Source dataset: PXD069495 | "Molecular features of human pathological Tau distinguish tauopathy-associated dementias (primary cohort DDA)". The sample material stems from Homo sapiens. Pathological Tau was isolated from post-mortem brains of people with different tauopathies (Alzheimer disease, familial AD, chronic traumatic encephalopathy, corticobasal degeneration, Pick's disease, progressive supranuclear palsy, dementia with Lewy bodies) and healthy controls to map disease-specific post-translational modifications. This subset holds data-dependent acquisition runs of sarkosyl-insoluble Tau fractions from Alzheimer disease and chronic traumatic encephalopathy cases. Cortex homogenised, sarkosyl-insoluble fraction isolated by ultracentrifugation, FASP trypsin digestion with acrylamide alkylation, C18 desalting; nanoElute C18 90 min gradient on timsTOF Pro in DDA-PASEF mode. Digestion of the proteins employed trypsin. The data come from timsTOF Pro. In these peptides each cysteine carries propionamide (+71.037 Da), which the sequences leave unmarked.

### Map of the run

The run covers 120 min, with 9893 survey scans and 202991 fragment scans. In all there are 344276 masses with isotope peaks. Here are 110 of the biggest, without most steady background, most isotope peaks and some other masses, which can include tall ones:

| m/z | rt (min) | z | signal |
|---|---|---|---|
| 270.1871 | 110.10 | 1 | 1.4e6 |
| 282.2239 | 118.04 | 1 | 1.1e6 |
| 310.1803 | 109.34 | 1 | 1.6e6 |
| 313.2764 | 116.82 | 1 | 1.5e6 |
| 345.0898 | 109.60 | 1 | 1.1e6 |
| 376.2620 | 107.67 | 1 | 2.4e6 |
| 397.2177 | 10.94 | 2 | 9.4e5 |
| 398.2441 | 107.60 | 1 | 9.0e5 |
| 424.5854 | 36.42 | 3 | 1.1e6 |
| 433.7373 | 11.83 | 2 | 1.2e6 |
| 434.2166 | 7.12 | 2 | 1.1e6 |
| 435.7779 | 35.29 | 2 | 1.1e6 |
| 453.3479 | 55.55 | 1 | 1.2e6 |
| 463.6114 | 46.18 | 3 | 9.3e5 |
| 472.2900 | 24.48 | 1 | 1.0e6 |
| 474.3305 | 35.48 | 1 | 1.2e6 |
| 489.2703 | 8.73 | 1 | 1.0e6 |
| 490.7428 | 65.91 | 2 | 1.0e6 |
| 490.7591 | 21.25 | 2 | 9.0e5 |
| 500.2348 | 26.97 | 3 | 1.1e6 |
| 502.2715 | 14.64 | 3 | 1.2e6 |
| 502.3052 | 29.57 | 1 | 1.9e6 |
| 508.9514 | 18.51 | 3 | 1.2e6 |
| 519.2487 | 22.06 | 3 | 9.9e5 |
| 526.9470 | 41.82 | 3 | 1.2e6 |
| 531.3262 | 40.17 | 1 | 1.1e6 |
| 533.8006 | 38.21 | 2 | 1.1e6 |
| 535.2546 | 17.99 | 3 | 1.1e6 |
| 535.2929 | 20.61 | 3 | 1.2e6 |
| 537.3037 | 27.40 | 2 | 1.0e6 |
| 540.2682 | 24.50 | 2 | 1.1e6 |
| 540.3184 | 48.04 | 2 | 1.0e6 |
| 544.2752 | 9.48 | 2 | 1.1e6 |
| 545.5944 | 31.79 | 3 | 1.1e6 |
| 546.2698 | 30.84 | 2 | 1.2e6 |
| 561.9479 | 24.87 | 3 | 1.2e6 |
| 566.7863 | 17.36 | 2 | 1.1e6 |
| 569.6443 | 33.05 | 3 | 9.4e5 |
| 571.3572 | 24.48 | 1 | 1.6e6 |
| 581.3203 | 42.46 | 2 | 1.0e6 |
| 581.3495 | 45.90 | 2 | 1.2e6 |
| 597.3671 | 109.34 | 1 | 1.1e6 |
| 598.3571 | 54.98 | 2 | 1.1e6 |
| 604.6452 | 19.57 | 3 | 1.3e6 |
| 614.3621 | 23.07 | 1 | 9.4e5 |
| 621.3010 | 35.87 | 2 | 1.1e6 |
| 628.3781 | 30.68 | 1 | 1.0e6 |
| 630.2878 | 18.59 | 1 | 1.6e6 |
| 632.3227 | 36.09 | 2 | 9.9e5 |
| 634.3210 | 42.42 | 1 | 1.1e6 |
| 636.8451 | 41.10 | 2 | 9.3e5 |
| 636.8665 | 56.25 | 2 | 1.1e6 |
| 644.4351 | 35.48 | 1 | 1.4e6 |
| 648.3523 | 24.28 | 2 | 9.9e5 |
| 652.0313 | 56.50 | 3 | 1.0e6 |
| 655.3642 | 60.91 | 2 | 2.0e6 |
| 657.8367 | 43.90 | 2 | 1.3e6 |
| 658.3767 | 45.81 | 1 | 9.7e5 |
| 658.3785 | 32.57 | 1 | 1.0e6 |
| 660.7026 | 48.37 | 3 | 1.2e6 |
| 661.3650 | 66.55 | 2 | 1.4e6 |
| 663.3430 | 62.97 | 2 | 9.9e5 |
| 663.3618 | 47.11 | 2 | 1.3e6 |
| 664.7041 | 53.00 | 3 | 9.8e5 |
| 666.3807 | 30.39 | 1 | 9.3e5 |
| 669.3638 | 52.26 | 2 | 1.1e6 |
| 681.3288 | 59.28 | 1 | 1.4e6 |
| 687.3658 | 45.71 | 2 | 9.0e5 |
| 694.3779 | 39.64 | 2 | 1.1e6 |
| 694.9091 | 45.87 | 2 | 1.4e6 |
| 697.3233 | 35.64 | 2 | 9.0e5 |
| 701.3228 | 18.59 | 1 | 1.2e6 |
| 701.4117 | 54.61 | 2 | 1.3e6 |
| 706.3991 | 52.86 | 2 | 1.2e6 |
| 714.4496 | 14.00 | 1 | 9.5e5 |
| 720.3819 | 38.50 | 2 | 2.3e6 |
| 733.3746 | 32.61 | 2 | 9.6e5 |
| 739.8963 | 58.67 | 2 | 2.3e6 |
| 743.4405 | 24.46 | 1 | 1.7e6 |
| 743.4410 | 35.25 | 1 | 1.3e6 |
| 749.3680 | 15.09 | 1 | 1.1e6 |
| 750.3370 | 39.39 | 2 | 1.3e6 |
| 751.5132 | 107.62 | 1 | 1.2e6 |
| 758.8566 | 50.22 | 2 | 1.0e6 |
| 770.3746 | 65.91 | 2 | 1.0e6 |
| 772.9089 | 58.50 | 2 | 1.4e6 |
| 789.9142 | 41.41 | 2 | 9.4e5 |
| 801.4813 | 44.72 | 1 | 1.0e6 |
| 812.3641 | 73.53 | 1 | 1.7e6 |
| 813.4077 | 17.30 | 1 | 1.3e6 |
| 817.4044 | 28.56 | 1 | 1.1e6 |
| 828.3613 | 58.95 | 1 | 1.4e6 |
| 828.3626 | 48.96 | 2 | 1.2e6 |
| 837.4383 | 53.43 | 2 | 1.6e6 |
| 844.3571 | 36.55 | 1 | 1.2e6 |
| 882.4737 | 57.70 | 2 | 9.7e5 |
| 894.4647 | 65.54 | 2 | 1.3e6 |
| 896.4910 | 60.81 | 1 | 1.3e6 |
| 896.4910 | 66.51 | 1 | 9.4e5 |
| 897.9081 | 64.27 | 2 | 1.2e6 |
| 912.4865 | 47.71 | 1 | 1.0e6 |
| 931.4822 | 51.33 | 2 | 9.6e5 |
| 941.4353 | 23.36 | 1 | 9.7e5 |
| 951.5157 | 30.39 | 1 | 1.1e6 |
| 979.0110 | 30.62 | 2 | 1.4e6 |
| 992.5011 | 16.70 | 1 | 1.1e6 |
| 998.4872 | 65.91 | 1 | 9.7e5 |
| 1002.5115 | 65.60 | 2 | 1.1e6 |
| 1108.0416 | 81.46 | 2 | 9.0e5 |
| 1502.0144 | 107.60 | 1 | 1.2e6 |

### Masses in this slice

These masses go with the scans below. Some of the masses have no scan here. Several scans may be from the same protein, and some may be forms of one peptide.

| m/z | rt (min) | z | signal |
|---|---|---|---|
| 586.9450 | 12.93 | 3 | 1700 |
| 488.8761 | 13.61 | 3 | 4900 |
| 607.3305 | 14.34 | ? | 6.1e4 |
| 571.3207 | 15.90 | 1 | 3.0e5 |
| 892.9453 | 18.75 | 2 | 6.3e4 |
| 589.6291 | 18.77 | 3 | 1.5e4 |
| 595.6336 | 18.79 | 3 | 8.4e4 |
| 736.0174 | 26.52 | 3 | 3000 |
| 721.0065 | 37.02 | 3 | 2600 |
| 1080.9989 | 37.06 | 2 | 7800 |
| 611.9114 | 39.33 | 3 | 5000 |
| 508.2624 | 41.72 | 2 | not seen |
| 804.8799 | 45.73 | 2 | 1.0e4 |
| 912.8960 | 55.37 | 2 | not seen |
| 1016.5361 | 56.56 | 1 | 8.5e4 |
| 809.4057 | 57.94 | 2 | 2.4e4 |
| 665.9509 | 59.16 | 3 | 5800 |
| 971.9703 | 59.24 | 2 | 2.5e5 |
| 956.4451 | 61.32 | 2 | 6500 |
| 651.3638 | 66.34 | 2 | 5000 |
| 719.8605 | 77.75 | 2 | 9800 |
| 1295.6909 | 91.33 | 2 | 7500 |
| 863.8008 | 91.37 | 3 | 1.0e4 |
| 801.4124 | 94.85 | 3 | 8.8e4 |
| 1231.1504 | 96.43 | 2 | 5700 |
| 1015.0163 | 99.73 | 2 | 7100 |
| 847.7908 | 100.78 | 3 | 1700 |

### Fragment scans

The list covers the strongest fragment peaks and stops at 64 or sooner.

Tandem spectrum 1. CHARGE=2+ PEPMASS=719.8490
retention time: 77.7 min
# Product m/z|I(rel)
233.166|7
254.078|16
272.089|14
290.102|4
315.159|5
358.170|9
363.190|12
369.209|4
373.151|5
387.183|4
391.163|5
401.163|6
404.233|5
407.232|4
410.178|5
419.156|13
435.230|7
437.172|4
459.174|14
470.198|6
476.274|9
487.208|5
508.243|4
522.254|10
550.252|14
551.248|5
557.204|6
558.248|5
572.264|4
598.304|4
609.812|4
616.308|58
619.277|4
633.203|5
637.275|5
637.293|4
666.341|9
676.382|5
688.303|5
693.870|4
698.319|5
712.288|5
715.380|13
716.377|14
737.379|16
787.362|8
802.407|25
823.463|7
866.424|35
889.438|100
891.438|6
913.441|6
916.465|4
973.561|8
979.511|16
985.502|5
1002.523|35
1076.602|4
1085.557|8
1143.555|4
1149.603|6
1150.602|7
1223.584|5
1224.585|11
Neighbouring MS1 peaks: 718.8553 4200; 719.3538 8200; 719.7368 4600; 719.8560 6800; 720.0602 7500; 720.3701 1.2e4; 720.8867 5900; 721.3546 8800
Peak labels: [(272.09, "b3-H2O"), (290.10, "b3"), (373.15, "int DAW"), (404.23, "y3"), (419.16, "b4-H2O"), (437.17, "b4"), (522.25, "a5"), (550.25, "b5"), (598.30, "y5-H2O"), (609.81, "y11-H2O(2+)"), (616.31, "y5"), (619.28, "b6-H2O"), (637.28, "b6"), (715.38, "y6"), (802.41, "y7"), (889.44, "y8"), (985.50, "y9-NH3"), (1002.52, "y9"), (1149.60, "y10"), (1150.60, "y10 isotope")]
Suggested sequence: DSSFLSSVPDAWK
Certainty: 99%
Source protein: Telomerase protein component 1 (TEP1, Q99973)

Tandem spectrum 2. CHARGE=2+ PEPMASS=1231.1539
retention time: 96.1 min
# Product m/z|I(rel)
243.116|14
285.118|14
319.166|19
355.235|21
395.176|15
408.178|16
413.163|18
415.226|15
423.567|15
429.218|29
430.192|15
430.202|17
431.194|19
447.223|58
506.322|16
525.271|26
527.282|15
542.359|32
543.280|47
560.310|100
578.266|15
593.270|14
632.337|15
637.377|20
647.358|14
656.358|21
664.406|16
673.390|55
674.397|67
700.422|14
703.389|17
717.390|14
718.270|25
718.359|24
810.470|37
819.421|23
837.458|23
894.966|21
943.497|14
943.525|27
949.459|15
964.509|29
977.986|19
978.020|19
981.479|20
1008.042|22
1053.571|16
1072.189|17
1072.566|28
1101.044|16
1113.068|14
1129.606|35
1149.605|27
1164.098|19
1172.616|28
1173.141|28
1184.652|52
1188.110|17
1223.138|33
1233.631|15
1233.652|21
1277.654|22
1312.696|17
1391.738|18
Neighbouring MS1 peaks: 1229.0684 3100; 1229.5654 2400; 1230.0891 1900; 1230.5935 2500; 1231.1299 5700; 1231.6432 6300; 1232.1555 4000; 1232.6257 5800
Peak labels: [(319.17, "y3"), (355.24, "int LLQ"), (429.22, "y4-H2O"), (430.19, "y4-NH3"), (447.22, "y4"), (542.36, "b5"), (543.28, "y5-NH3"), (560.31, "y5"), (656.36, "y6-NH3"), (673.39, "y6"), (700.42, "b7"), (810.47, "b8-H2O"), (819.42, "y7-NH3"), (943.50, "b9"), (964.51, "y8"), (1053.57, "b10-H2O"), (1149.61, "y10"), (1184.65, "b11"), (1277.65, "y11"), (1312.70, "b12")]
Suggested sequence: IITITGTQDQIQNAQYLLQNSV
Certainty: 90%
Source protein: Heterogeneous nuclear ribonucleoprotein K (HNRNPK, P61978)

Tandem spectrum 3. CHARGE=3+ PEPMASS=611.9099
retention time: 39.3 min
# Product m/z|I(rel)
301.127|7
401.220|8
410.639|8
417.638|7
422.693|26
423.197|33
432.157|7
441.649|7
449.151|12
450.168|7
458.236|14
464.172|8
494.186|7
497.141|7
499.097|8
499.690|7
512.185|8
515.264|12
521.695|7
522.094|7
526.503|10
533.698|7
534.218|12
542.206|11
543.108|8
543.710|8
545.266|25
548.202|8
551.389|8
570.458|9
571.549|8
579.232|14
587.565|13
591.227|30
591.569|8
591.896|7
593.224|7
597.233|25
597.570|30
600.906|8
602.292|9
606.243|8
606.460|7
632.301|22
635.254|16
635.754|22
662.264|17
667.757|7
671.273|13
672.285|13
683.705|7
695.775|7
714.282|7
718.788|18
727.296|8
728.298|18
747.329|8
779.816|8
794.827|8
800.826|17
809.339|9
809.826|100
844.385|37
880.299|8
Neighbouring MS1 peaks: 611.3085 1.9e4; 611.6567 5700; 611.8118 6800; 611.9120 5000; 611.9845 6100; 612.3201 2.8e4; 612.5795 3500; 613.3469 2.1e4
Peak labels: none
Suggested sequence: unassigned

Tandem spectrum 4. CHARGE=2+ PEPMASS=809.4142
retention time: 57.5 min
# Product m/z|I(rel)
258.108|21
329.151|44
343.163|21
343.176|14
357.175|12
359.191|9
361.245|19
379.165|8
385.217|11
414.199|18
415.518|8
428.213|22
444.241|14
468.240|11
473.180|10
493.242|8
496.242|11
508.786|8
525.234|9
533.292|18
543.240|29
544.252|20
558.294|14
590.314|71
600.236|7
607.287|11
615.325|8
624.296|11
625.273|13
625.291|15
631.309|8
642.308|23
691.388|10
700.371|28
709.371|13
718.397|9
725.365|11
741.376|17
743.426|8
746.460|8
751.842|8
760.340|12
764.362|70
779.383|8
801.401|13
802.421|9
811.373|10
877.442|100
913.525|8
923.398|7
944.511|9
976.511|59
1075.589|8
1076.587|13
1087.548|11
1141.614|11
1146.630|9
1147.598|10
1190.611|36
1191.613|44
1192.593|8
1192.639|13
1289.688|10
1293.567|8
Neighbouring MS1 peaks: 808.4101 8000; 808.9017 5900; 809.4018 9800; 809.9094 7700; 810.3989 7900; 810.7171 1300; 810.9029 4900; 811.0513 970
Peak labels: [(258.11, "int EQ"), (329.15, "b3"), (343.16, "int QVD"), (357.18, "int EQV"), (361.25, "y3"), (428.21, "b4"), (525.23, "b5-H2O"), (533.29, "y5"), (543.24, "b5"), (590.31, "y6"), (624.30, "b6-H2O"), (625.29, "b6-NH3"), (642.31, "b6"), (700.37, "y13-H2O(2+)"), (709.37, "y13(2+)"), (741.38, "b7"), (764.36, "y7"), (877.44, "y8"), (976.51, "y9"), (1075.59, "y10"), (1190.61, "y11"), (1191.61, "y11 isotope"), (1289.69, "y12")]
Suggested sequence: AEQVDVVLCGGDTLK
Certainty: 99%
Source protein: Telomerase protein component 1 (TEP1, Q99973)

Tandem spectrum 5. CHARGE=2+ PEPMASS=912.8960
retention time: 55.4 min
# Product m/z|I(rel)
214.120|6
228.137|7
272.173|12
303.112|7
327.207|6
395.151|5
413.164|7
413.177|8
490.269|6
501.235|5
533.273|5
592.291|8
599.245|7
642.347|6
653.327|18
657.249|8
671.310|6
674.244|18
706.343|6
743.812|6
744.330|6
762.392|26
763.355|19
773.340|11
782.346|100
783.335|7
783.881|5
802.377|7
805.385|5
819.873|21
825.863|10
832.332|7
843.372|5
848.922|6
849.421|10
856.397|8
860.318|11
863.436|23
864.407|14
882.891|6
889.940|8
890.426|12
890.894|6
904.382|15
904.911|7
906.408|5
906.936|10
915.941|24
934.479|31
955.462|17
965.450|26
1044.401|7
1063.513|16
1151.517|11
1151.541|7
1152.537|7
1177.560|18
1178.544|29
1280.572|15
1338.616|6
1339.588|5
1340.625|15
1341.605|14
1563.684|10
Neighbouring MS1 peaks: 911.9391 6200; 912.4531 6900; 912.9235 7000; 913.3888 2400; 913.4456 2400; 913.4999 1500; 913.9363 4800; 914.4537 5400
Peak labels: [(303.11, "int GNM"), (413.16, "int PEGE"), (592.29, "y4"), (599.25, "int PEGEW"), (674.24, "b6"), (763.36, "y6"), (773.34, "y13-H2O(2+)"), (782.35, "y13(2+)"), (825.86, "y14(2+)"), (832.33, "a7"), (860.32, "b7"), (864.41, "y7"), (904.38, "precursor-NH3(2+)"), (965.45, "y8"), (1044.40, "b9-H2O"), (1280.57, "y10"), (1563.68, "y13")]
Suggested sequence: CSPEGEWTTGNMWQK
Certainty: 99%
Source protein: Telomerase protein component 1 (TEP1, Q99973)

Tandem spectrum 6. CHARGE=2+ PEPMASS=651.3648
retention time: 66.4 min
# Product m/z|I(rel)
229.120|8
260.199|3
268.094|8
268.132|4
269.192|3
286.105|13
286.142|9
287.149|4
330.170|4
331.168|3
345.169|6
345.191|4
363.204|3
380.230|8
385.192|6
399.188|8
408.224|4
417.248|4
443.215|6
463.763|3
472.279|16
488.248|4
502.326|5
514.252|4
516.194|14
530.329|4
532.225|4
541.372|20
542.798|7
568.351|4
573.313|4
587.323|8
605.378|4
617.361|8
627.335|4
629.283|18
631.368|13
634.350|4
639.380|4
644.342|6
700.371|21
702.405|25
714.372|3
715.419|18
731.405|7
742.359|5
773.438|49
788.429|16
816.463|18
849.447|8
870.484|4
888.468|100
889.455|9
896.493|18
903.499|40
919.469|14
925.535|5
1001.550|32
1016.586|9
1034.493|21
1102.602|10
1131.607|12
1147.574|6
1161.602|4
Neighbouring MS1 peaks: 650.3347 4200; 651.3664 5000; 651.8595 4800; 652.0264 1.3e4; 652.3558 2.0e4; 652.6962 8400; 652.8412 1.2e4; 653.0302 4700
Peak labels: [(260.20, "y2"), (268.13, "b3-H2O"), (286.14, "b3"), (541.37, "y5"), (715.42, "y6"), (816.46, "y7"), (903.50, "y8"), (1016.59, "y9"), (1131.61, "y10")]
Suggested sequence: GLDLSTCPIALK
Certainty: 99%
Source protein: Telomerase protein component 1 (TEP1, Q99973)

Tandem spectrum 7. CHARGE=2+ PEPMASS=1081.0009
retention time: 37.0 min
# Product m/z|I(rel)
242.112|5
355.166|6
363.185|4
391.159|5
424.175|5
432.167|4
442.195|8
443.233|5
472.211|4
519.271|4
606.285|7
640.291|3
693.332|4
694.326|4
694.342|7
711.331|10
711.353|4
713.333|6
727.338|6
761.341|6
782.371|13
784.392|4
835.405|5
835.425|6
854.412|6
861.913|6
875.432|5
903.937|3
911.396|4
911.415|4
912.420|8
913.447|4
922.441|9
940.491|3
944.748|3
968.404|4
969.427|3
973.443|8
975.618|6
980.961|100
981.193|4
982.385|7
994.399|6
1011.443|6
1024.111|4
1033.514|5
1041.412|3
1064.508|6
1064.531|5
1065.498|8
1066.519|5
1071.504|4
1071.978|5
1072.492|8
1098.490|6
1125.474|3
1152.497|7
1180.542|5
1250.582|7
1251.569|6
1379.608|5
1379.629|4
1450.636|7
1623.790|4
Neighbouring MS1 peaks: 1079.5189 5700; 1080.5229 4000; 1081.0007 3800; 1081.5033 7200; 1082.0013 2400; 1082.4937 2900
Peak labels: [(242.11, "int PGS"), (355.17, "b4"), (424.18, "b5-H2O"), (442.20, "b5"), (519.27, "y5"), (640.29, "b7"), (693.33, "y7"), (711.33, "b8"), (761.34, "y17(2+)"), (782.37, "b9"), (835.43, "y9"), (903.94, "y20(2+)"), (911.42, "b10"), (922.44, "y10"), (980.96, "y22(2+)"), (1064.53, "y12"), (1071.98, "precursor-H2O(2+)"), (1072.49, "precursor-NH3(2+)"), (1250.58, "y14"), (1379.61, "b16-H2O"), (1379.63, "y15"), (1450.64, "b17-H2O")]
Suggested sequence: AEPGSPTAAEGEAASAASSTSSPK
Certainty: 99%
Source protein: Myristoylated alanine-rich C-kinase substrate (MARCKS, P29966)

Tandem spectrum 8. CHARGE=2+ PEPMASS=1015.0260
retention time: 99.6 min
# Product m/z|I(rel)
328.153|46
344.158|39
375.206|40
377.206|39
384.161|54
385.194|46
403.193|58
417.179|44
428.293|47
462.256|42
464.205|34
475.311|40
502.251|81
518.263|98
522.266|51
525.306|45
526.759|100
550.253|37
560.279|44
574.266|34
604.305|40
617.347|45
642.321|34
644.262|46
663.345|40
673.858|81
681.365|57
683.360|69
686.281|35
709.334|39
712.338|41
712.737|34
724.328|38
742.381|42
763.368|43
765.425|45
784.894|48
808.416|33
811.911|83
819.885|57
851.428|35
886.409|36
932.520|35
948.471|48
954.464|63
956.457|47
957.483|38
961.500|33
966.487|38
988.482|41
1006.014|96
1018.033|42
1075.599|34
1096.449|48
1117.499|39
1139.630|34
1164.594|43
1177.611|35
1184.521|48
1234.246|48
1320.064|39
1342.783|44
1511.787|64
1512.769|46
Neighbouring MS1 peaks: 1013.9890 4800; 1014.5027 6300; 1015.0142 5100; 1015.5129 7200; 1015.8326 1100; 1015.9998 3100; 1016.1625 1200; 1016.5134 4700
Peak labels: [(403.19, "y4-H2O"), (518.26, "y5"), (954.46, "b9"), (1006.01, "precursor-H2O(2+)"), (1075.60, "y10"), (1164.59, "b11"), (1511.79, "b14")]
Suggested sequence: SPLPTNESQPLSLFPTGFP
Certainty: 60%
Also possible: something unlisted, 40%
Source protein: BCAS3 microtubule associated cell migration factor (BCAS3, Q9H6U6), if the peptide is right

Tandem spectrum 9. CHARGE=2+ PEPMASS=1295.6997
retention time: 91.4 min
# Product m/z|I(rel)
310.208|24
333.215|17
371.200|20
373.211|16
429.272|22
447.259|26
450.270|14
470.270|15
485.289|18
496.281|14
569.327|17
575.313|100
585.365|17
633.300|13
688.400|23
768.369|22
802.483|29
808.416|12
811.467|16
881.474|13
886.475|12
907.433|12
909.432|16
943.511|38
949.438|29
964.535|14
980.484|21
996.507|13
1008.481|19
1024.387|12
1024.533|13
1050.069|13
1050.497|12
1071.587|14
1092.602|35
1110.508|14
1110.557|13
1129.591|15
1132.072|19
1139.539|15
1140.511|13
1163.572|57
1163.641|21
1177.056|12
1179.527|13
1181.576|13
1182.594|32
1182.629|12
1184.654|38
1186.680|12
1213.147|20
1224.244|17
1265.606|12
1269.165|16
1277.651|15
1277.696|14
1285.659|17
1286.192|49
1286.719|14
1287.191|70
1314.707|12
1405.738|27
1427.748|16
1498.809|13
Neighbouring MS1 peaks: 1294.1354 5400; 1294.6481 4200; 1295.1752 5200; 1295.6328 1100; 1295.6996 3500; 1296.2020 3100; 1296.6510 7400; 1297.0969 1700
Peak labels: [(310.21, "b3-H2O"), (333.22, "y3"), (373.21, "int TITG"), (429.27, "int ITIT"), (447.26, "y4"), (575.31, "y5"), (688.40, "y6"), (811.47, "b8-NH3"), (881.47, "y15(2+)"), (943.51, "b9"), (964.54, "y8"), (1024.53, "y18(2+)"), (1071.59, "b10"), (1092.60, "y9"), (1163.64, "y10"), (1184.65, "b11"), (1277.70, "y11"), (1286.19, "precursor-H2O(2+)"), (1405.74, "y12")]
Suggested sequence: IITITGTQDQIQNAQYLLQNSVK picked at isotope +1
Certainty: 80%
Also possible: something unlisted, 20%
Source protein: Heterogeneous nuclear ribonucleoprotein K (HNRNPK, P61978), if the peptide is right

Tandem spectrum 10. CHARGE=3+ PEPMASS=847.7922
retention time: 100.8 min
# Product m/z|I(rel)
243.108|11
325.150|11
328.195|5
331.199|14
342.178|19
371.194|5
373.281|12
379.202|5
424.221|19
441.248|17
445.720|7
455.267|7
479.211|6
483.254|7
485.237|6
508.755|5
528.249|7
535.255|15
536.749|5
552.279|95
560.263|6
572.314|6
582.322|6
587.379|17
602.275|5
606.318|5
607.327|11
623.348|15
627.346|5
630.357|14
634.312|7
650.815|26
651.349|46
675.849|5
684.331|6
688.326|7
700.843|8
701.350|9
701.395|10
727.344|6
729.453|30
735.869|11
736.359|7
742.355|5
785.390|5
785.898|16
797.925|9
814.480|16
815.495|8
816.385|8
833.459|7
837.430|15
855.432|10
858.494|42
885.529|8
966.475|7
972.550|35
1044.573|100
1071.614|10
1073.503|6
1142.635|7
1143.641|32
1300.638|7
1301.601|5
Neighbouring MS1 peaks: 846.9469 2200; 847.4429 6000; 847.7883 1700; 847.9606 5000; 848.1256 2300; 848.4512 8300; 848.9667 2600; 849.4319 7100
Peak labels: [(331.20, "y3"), (560.26, "b6"), (630.36, "y5"), (688.33, "b8"), (701.40, "y6"), (814.48, "y7"), (816.39, "b9"), (885.53, "y8"), (972.55, "y9"), (1071.61, "y10"), (1142.64, "y11"), (1300.64, "b14")]
Suggested sequence: ISSGSQGAQGQALDVAVSALAWLSPK
Certainty: 90%
Source protein: Telomerase protein component 1 (TEP1, Q99973)

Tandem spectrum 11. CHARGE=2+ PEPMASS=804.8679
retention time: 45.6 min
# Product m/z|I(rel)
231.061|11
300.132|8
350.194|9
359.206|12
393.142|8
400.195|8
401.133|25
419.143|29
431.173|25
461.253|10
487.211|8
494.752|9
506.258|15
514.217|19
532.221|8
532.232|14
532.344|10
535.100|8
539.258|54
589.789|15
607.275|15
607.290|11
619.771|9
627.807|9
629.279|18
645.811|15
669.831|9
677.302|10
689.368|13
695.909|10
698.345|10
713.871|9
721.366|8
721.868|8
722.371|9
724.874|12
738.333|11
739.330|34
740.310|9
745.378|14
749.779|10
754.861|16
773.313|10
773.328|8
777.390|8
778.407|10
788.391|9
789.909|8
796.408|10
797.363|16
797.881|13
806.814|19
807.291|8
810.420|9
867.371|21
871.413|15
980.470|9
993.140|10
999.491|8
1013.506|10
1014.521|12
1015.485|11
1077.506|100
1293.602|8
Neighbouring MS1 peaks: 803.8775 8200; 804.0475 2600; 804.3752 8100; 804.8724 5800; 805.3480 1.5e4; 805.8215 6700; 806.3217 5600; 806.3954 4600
Peak labels: [(359.21, "y3"), (419.14, "int SDDT"), (431.17, "b4"), (514.22, "b5-H2O"), (532.22, "b5"), (539.26, "y9(2+)"), (589.79, "y10(2+)"), (607.29, "y5"), (629.28, "b6"), (738.33, "y6"), (739.33, "y13-H2O(2+)"), (867.37, "y7"), (871.41, "b8"), (980.47, "y8"), (1077.51, "y9"), (1293.60, "y11")]
Suggested sequence: ISDDTPLEMM(ox)TSPR
Certainty: 95%
Source protein: BCAS3 microtubule associated cell migration factor (BCAS3, Q9H6U6)

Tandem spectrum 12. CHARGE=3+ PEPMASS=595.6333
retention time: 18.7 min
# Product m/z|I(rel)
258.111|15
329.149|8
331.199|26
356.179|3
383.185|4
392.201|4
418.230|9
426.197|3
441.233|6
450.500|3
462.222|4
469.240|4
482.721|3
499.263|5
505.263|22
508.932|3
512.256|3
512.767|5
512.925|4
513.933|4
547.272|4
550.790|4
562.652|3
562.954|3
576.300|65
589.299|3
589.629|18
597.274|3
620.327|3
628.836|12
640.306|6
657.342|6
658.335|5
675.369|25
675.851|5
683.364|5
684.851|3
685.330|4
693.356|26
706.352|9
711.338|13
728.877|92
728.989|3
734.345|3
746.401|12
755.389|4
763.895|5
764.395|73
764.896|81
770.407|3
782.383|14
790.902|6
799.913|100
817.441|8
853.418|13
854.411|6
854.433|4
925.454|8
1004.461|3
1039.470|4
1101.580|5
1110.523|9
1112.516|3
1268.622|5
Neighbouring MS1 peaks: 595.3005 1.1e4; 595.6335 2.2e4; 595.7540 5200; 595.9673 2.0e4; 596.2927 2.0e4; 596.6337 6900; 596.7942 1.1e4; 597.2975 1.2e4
Peak labels: [(258.11, "b3"), (329.15, "b4"), (331.20, "y3"), (383.19, "b8-NH3(2+)"), (418.23, "y4"), (426.20, "int PGEAA"), (505.26, "y5"), (550.79, "y12(2+)"), (576.30, "y6"), (589.63, "precursor-H2O(3+)"), (620.33, "y13-NH3(2+)"), (628.84, "y13(2+)"), (675.37, "y7"), (684.85, "y14-NH3(2+)"), (685.33, "b7"), (693.36, "y14(2+)"), (728.88, "y15(2+)"), (746.40, "y8"), (755.39, "y16-H2O(2+)"), (764.40, "y16(2+)"), (764.90, "y16(2+) isotope"), (782.38, "b8"), (790.90, "y17-H2O(2+)"), (799.91, "y17(2+)"), (817.44, "y9"), (1110.52, "b12")]
Suggested sequence: GEAAAERPGEAAVASSPSK
Certainty: 99%
Source protein: Myristoylated alanine-rich C-kinase substrate (MARCKS, P29966)

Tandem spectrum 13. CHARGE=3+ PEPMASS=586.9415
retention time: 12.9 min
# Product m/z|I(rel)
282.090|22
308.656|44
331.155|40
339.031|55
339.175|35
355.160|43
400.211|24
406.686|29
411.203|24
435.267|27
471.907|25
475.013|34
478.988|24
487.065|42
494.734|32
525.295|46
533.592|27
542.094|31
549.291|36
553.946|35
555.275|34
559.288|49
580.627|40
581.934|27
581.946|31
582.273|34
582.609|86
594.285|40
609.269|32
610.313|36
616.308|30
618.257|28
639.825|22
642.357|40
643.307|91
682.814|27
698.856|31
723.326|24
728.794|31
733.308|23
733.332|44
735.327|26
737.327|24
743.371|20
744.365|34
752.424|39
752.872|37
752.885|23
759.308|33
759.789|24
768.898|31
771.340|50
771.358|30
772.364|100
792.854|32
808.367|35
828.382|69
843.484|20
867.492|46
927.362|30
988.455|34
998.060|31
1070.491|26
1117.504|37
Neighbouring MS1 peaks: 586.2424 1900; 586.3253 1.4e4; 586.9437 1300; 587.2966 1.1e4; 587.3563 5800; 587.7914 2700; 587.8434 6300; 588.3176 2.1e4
Peak labels: [(331.16, "b2"), (400.21, "a3"), (494.73, "y9(2+)"), (559.29, "y5"), (643.31, "b5"), (733.33, "y6"), (743.37, "a6"), (771.36, "b6"), (792.85, "b14(2+)"), (828.38, "b7"), (988.46, "y9")]
Suggested sequence: CRPNTQGPTCSEPAR
Certainty: 99%
Source protein: Laminin subunit alpha-5 (LAMA5, O15230)

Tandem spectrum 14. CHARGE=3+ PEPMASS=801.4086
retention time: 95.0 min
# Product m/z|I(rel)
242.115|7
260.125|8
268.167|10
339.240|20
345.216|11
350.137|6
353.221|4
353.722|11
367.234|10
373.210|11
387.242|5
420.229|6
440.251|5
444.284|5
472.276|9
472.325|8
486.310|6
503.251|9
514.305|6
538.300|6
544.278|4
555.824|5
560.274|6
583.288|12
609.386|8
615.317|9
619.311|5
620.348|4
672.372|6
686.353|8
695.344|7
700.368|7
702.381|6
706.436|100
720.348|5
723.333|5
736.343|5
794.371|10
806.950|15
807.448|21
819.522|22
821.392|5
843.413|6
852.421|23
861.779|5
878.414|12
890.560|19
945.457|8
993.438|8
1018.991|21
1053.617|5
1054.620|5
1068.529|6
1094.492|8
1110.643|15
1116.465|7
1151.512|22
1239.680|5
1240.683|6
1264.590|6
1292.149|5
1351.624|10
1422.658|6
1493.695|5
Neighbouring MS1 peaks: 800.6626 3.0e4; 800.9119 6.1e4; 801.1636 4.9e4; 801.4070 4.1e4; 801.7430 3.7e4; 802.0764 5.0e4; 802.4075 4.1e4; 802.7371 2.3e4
Peak labels: none
Suggested sequence: unknown
A peptide near this m/z would explain some peaks: GPLVFGEPIAASLGTDGTHYWSK, 3+, precursor 801.74. Ions: b3 268.17, b4 367.23, b5 514.31, y4 583.29, b7 700.37, y5 720.35, y6 821.39, y7 878.41, y8 993.44, y9 1094.49, y10 1151.51, y11 1264.59, y12 1351.62, y13 1422.66, y14 1493.70

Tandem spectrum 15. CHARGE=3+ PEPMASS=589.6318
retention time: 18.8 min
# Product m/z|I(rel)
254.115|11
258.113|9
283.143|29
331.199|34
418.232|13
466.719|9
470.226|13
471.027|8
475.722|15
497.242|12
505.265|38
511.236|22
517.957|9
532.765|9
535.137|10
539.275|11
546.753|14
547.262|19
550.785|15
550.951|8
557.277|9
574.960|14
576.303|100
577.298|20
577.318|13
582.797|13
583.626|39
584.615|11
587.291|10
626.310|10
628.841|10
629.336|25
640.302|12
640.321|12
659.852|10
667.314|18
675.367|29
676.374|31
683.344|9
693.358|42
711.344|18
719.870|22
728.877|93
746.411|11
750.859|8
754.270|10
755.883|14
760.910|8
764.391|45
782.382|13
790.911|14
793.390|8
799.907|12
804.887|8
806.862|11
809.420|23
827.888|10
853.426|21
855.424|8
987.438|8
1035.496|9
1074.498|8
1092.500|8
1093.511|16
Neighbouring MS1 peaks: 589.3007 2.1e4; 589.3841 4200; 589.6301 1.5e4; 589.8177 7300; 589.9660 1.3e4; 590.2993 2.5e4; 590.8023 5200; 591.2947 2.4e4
Against scan 12, this peptide measures about 18.00 Da lighter. The peaks in common include that scan's y7, y8, y12(2+), y13(2+), y14(2+), y15(2+), y16(2+) and y17(2+). Moved by the same mass: scan 12's b7 to 667.31, b12 to 1092.50.
Peak labels: [(254.12, "int E(-h2o)AA"), (331.20, "y3"), (418.23, "y4"), (466.72, "b10-H2O(2+)"), (475.72, "b10(2+)"), (505.27, "y5"), (511.24, "b11(2+)"), (546.75, "b12(2+)"), (550.79, "y12(2+)"), (576.30, "y6"), (583.63, "precursor-H2O(3+)"), (587.29, "b13-H2O(2+)"), (628.84, "y13(2+)"), (667.31, "b7"), (675.37, "y7"), (693.36, "y14(2+)"), (719.87, "y15-H2O(2+)"), (728.88, "y15(2+)"), (746.41, "y8"), (755.88, "y16-NH3(2+)"), (764.39, "y16(2+)"), (790.91, "y17-H2O(2+)"), (799.91, "y17(2+)"), (855.42, "y18(2+)"), (1074.50, "b12-H2O"), (1092.50, "b12")]
Suggested sequence: GE(-h2o)AAAERPGEAAVASSPSK
Certainty: 80%
Also possible: something unlisted, 20%
Source protein: Myristoylated alanine-rich C-kinase substrate (MARCKS, P29966), if the peptide is right

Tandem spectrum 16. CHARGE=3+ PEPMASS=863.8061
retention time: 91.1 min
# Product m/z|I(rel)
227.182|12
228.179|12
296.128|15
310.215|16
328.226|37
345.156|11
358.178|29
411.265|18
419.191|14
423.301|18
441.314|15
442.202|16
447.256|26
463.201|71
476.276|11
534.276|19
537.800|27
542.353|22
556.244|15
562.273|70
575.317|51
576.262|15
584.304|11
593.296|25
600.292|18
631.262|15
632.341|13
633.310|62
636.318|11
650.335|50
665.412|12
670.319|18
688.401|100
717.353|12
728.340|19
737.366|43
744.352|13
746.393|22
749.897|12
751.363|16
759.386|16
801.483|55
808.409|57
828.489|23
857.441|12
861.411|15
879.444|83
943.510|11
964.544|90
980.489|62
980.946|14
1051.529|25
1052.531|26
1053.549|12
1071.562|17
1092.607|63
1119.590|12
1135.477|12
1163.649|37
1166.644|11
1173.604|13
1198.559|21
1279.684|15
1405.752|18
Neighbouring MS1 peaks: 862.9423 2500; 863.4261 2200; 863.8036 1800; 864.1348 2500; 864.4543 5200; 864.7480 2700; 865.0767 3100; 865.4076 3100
Against scan 2, this peptide measures about 128.10 Da heavier. The peaks in common include scan 2's b5 and b9. Moved by the same mass: scan 2's y4 to 575.32 (y5 here), y5 to 688.40 (y6 here), y6 to 801.48 (y7 here), y8 to 1092.61 (y9 here), y11 to 1405.75 (y12 here).
Peak labels: [(310.22, "b3-H2O"), (328.23, "b3"), (423.30, "b4-H2O"), (441.31, "b4"), (442.20, "int QNAQ"), (447.26, "y4"), (537.80, "y9-H2O(2+)"), (542.35, "b5"), (575.32, "y5"), (688.40, "y6"), (801.48, "y7"), (828.49, "b8"), (943.51, "b9"), (964.54, "y8"), (1053.55, "b10-H2O"), (1071.56, "b10"), (1092.61, "y9"), (1163.65, "y10"), (1166.64, "b11-H2O"), (1173.60, "y21-NH3(2+)"), (1405.75, "y12")]
Suggested sequence: IITITGTQDQIQNAQYLLQNSVK
Certainty: 99%
Source protein: Heterogeneous nuclear ribonucleoprotein K (HNRNPK, P61978)

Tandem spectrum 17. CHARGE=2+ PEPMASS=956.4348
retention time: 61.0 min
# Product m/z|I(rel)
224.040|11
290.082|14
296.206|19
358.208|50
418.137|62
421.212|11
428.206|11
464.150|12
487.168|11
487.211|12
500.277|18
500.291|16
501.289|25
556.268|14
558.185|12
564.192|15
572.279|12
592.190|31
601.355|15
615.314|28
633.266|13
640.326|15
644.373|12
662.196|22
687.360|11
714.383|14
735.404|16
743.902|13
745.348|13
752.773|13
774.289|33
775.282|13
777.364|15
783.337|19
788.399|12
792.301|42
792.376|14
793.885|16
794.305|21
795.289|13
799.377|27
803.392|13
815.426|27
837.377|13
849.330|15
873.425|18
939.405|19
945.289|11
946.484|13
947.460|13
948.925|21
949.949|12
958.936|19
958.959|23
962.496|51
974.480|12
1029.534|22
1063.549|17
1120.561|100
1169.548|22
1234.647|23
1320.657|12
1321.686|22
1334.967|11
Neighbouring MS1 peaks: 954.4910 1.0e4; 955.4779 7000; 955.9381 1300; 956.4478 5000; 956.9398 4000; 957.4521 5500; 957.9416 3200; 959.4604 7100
Peak labels: [(290.08, "b2"), (358.21, "y3"), (418.14, "b3"), (500.28, "y5"), (564.19, "a4"), (592.19, "b4"), (615.31, "y6"), (662.20, "b5-NH3"), (774.29, "b6-H2O"), (775.28, "b6-NH3"), (792.30, "b6"), (803.39, "y15-NH3(2+)"), (815.43, "y8"), (849.33, "b7"), (962.50, "y9"), (1063.55, "y10"), (1120.56, "y11"), (1320.66, "y13")]
Suggested sequence: CDQCSLGTFSLDAANPK
Certainty: 99%
Source protein: Laminin subunit alpha-5 (LAMA5, O15230)

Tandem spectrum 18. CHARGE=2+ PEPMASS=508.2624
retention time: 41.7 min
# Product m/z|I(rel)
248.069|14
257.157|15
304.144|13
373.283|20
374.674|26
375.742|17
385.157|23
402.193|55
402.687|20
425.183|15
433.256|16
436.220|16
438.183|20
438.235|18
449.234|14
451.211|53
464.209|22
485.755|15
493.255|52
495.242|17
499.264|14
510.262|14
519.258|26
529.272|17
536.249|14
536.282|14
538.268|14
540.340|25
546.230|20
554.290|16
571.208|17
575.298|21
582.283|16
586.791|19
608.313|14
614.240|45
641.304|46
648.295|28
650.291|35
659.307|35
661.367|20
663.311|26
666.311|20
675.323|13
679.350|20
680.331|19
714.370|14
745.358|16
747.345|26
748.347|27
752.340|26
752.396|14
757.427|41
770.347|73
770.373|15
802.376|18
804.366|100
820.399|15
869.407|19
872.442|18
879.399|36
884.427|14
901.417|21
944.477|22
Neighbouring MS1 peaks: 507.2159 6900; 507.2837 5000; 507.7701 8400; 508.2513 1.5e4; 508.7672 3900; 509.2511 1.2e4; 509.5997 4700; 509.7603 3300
Peak labels: [(402.69, "y7(2+)"), (451.21, "y8(2+)"), (464.21, "y4"), (650.29, "y5"), (747.35, "y6"), (748.35, "y6 isotope"), (804.37, "y7"), (901.42, "y8")]
Suggested sequence: LPGPWDSSR picked at isotope +1
Certainty: 99%
Source protein: Telomerase protein component 1 (TEP1, Q99973)

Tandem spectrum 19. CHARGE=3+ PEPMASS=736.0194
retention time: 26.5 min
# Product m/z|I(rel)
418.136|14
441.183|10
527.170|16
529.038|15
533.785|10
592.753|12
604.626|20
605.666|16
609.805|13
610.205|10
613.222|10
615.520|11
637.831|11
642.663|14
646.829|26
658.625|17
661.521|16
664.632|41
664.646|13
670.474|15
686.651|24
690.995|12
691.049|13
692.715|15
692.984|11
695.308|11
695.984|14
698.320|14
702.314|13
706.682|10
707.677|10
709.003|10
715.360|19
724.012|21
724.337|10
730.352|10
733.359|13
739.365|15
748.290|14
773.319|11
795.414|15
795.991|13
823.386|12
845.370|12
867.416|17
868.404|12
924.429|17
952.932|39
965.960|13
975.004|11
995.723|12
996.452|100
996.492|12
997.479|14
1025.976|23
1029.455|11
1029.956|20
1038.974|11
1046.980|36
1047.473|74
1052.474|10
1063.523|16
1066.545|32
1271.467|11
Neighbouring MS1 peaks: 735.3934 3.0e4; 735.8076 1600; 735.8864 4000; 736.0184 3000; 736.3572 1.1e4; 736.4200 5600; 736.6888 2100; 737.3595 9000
Peak labels: [(533.79, "y9(2+)"), (637.83, "y11-H2O(2+)"), (646.83, "y11(2+)"), (698.32, "y19(3+)"), (715.36, "y12(2+)"), (730.35, "precursor-NH3(3+)"), (823.39, "y14(2+)"), (845.37, "b16(2+)"), (924.43, "y16(2+)"), (952.93, "y17(2+)"), (965.96, "b18(2+)"), (996.45, "y18(2+)"), (1046.98, "y19(2+)"), (1047.47, "y19(2+) isotope"), (1066.55, "y9")]
Suggested sequence: LTSGDSESHPEPTDHVLQEK
Certainty: 99%
Source protein: Telomerase protein component 1 (TEP1, Q99973)

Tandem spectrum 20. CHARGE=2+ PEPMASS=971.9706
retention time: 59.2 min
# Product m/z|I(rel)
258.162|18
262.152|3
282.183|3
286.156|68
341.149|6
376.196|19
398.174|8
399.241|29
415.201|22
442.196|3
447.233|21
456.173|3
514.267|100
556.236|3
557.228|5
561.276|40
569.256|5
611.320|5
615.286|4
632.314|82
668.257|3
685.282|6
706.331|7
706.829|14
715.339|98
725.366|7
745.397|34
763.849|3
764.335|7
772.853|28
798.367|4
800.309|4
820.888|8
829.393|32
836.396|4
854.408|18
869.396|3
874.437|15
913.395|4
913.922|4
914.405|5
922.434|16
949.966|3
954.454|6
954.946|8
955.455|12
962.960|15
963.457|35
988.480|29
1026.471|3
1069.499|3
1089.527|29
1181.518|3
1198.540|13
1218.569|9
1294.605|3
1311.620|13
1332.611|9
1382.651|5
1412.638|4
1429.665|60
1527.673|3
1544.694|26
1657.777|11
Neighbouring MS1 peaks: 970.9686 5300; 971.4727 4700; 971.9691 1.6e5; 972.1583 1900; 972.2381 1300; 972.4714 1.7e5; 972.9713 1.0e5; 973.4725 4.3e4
Peak labels: [(258.16, "a2"), (262.15, "y2"), (286.16, "b2"), (341.15, "int PNE"), (376.20, "y3"), (399.24, "b3"), (415.20, "int WLD"), (442.20, "int PNET"), (447.23, "y4"), (456.17, "int DPNE"), (514.27, "b4"), (556.24, "int PNETN"), (561.28, "y5"), (611.32, "b5"), (615.29, "y6-NH3"), (632.31, "y6"), (685.28, "int PNETNE"), (706.33, "y13-H2O(2+)"), (706.83, "y13-NH3(2+)"), (715.34, "y13(2+)"), (725.37, "b6"), (745.40, "y7"), (763.85, "y14-H2O(2+)"), (764.34, "y14-NH3(2+)"), (772.85, "y14(2+)"), (820.89, "y15-NH3(2+)"), (829.39, "y15(2+)"), (836.40, "b7-H2O"), (854.41, "b7"), (874.44, "y8"), (913.92, "y16-NH3(2+)"), (922.43, "y16(2+)"), (955.46, "b8"), (962.96, "precursor-H2O(2+)"), (963.46, "precursor-NH3(2+)"), (988.48, "y9"), (1069.50, "b9"), (1089.53, "y10"), (1181.52, "b10-NH3"), (1198.54, "b10"), (1218.57, "y11"), (1294.61, "b11-NH3"), (1311.62, "b11"), (1332.61, "y12"), (1382.65, "b12"), (1412.64, "y13-NH3"), (1429.67, "y13"), (1527.67, "y14-NH3"), (1544.69, "y14"), (1657.78, "y15")]
Suggested sequence: VWLDPNETNEIANANSR
Certainty: 99%
Source protein: Large ribosomal subunit protein eL19 (RPL19, P84098)

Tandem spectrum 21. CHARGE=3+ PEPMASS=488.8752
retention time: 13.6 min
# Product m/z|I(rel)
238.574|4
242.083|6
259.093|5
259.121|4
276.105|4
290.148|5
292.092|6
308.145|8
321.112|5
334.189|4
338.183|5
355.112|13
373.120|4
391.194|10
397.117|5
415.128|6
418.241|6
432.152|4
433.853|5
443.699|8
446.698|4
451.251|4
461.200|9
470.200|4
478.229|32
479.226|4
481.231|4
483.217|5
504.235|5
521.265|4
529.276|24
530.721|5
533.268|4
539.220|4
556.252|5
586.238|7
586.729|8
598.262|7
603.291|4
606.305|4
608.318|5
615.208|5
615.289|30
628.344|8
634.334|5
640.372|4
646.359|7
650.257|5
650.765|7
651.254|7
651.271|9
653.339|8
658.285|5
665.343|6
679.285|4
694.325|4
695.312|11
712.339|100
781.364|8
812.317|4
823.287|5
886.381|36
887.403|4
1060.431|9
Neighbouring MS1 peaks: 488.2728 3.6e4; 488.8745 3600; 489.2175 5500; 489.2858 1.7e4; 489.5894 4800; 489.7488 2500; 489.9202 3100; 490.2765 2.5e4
Peak labels: [(290.15, "y2"), (308.15, "y5(2+)"), (391.19, "y3"), (443.70, "y7(2+)"), (461.20, "y4-NH3"), (478.23, "y4"), (530.72, "y8(2+)"), (586.24, "y9-H2O(2+)"), (586.73, "y9-NH3(2+)"), (598.26, "y5-NH3"), (615.29, "y5"), (650.26, "y10-H2O(2+)"), (650.77, "y10-NH3(2+)"), (651.27, "y10-NH3(2+) isotope"), (694.33, "y6-H2O"), (695.31, "y6-NH3"), (712.34, "y6"), (886.38, "y7"), (1060.43, "y8")]
Suggested sequence: FQECCPHSTDR
Certainty: 99%
Source protein: Heterogeneous nuclear ribonucleoprotein K (HNRNPK, P61978)

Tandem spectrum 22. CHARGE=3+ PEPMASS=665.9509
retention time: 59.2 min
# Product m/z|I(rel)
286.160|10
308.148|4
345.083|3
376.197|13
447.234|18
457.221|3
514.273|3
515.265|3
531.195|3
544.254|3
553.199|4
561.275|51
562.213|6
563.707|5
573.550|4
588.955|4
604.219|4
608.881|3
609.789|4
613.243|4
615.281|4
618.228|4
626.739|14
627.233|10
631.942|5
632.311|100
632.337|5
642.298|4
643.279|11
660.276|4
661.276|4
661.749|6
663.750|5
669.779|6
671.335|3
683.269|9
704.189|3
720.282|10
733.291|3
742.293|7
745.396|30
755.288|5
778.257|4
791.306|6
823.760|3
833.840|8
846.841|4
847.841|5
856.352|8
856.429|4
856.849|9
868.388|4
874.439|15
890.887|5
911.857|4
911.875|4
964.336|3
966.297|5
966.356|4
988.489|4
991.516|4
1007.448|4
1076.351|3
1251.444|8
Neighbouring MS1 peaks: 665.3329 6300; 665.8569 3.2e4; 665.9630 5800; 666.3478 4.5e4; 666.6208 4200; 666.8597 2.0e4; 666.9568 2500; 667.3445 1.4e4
Against scan 20, this peptide measures about 52.90 Da heavier. Recurring here: that scan's b2, y3, y4, y5, y6, y7, y8 and y9. Shifted by that mass: scan 20's b10 to 1251.44.
Peak labels: [(286.16, "b2"), (308.15, "y6-NH3(2+)"), (376.20, "y3"), (447.23, "y4"), (544.25, "y5-NH3"), (561.28, "y5"), (609.79, "y11(2+)"), (615.28, "y6-NH3"), (632.31, "y6"), (660.28, "precursor-NH3(3+)"), (745.40, "y7"), (846.84, "y15-H2O(2+)"), (856.43, "y8-H2O"), (874.44, "y8"), (988.49, "y9"), (1251.44, "b10")]
Suggested sequence: VWLDPNETNEIANANSR with an iron(III) ion in place of three protons (+52.911 Da); the site is not settled
Certainty: 90%
Source protein: Large ribosomal subunit protein eL19 (RPL19, P84098)

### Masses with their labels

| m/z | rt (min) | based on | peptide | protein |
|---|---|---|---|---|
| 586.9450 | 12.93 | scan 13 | CRPNTQGPTCSEPAR | LAMA5 |
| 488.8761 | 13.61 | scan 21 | FQECCPHSTDR | HNRNPK |
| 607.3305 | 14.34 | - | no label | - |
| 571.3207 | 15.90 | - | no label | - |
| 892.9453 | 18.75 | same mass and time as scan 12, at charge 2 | GEAAAERPGEAAVASSPSK | MARCKS |
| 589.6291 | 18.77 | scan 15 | GE(-h2o)AAAERPGEAAVASSPSK (uncertain) | MARCKS, if the peptide is right |
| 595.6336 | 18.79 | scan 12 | GEAAAERPGEAAVASSPSK | MARCKS |
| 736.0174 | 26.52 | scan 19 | LTSGDSESHPEPTDHVLQEK | TEP1 |
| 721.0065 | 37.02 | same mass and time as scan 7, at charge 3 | AEPGSPTAAEGEAASAASSTSSPK | MARCKS |
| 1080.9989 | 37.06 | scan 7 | AEPGSPTAAEGEAASAASSTSSPK | MARCKS |
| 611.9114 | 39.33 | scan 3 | no label | - |
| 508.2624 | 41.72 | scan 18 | LPGPWDSSR picked at isotope +1 | TEP1 |
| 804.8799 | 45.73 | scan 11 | ISDDTPLEMM(ox)TSPR | BCAS3 |
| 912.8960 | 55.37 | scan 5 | CSPEGEWTTGNMWQK | TEP1 |
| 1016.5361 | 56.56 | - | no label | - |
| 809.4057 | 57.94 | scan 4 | AEQVDVVLCGGDTLK | TEP1 |
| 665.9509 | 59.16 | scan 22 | VWLDPNETNEIANANSR and an iron(III) ion in place of three protons (+52.911 Da), position not fixed by the fragments | RPL19 |
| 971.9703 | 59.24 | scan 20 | VWLDPNETNEIANANSR | RPL19 |
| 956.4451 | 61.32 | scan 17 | CDQCSLGTFSLDAANPK | LAMA5 |
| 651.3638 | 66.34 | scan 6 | GLDLSTCPIALK | TEP1 |
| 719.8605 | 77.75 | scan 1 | DSSFLSSVPDAWK | TEP1 |
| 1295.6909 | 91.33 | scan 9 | IITITGTQDQIQNAQYLLQNSVK picked at isotope +1 (uncertain) | HNRNPK, if the peptide is right |
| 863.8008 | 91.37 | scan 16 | IITITGTQDQIQNAQYLLQNSVK | HNRNPK |
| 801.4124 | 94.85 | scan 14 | no label | - |
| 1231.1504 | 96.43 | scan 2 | IITITGTQDQIQNAQYLLQNSV | HNRNPK |
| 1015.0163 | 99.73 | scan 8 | SPLPTNESQPLSLFPTGFP (uncertain) | BCAS3, if the peptide is right |
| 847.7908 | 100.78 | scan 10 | ISSGSQGAQGQALDVAVSALAWLSPK | TEP1 |

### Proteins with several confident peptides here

- Scans 1, 4, 5, 6, 10, 18 and 19: 7 peptides of Telomerase protein component 1 (TEP1, Q99973). These scans cover residues 165-176, 225-244, 477-485, 716-730, 1031-1043, 1956-1981 and 2493-2507 of its 2627 residues.
- Scans 2, 16 and 21: 3 peptides of Heterogeneous nuclear ribonucleoprotein K (HNRNPK, P61978). These scans cover residues 181-191 and 434-456 of its 463 residues. Scan 9 may belong here too.
- Scans 7 and 12: 2 peptides of Myristoylated alanine-rich C-kinase substrate (MARCKS, P29966). These scans cover residues 12-30 and 114-137 of its 332 residues. Scan 15 may belong here too.
- Scans 13 and 17: 2 peptides of Laminin subunit alpha-5 (LAMA5, O15230). These scans cover residues 850-864 and 1607-1623 of its 3695 residues.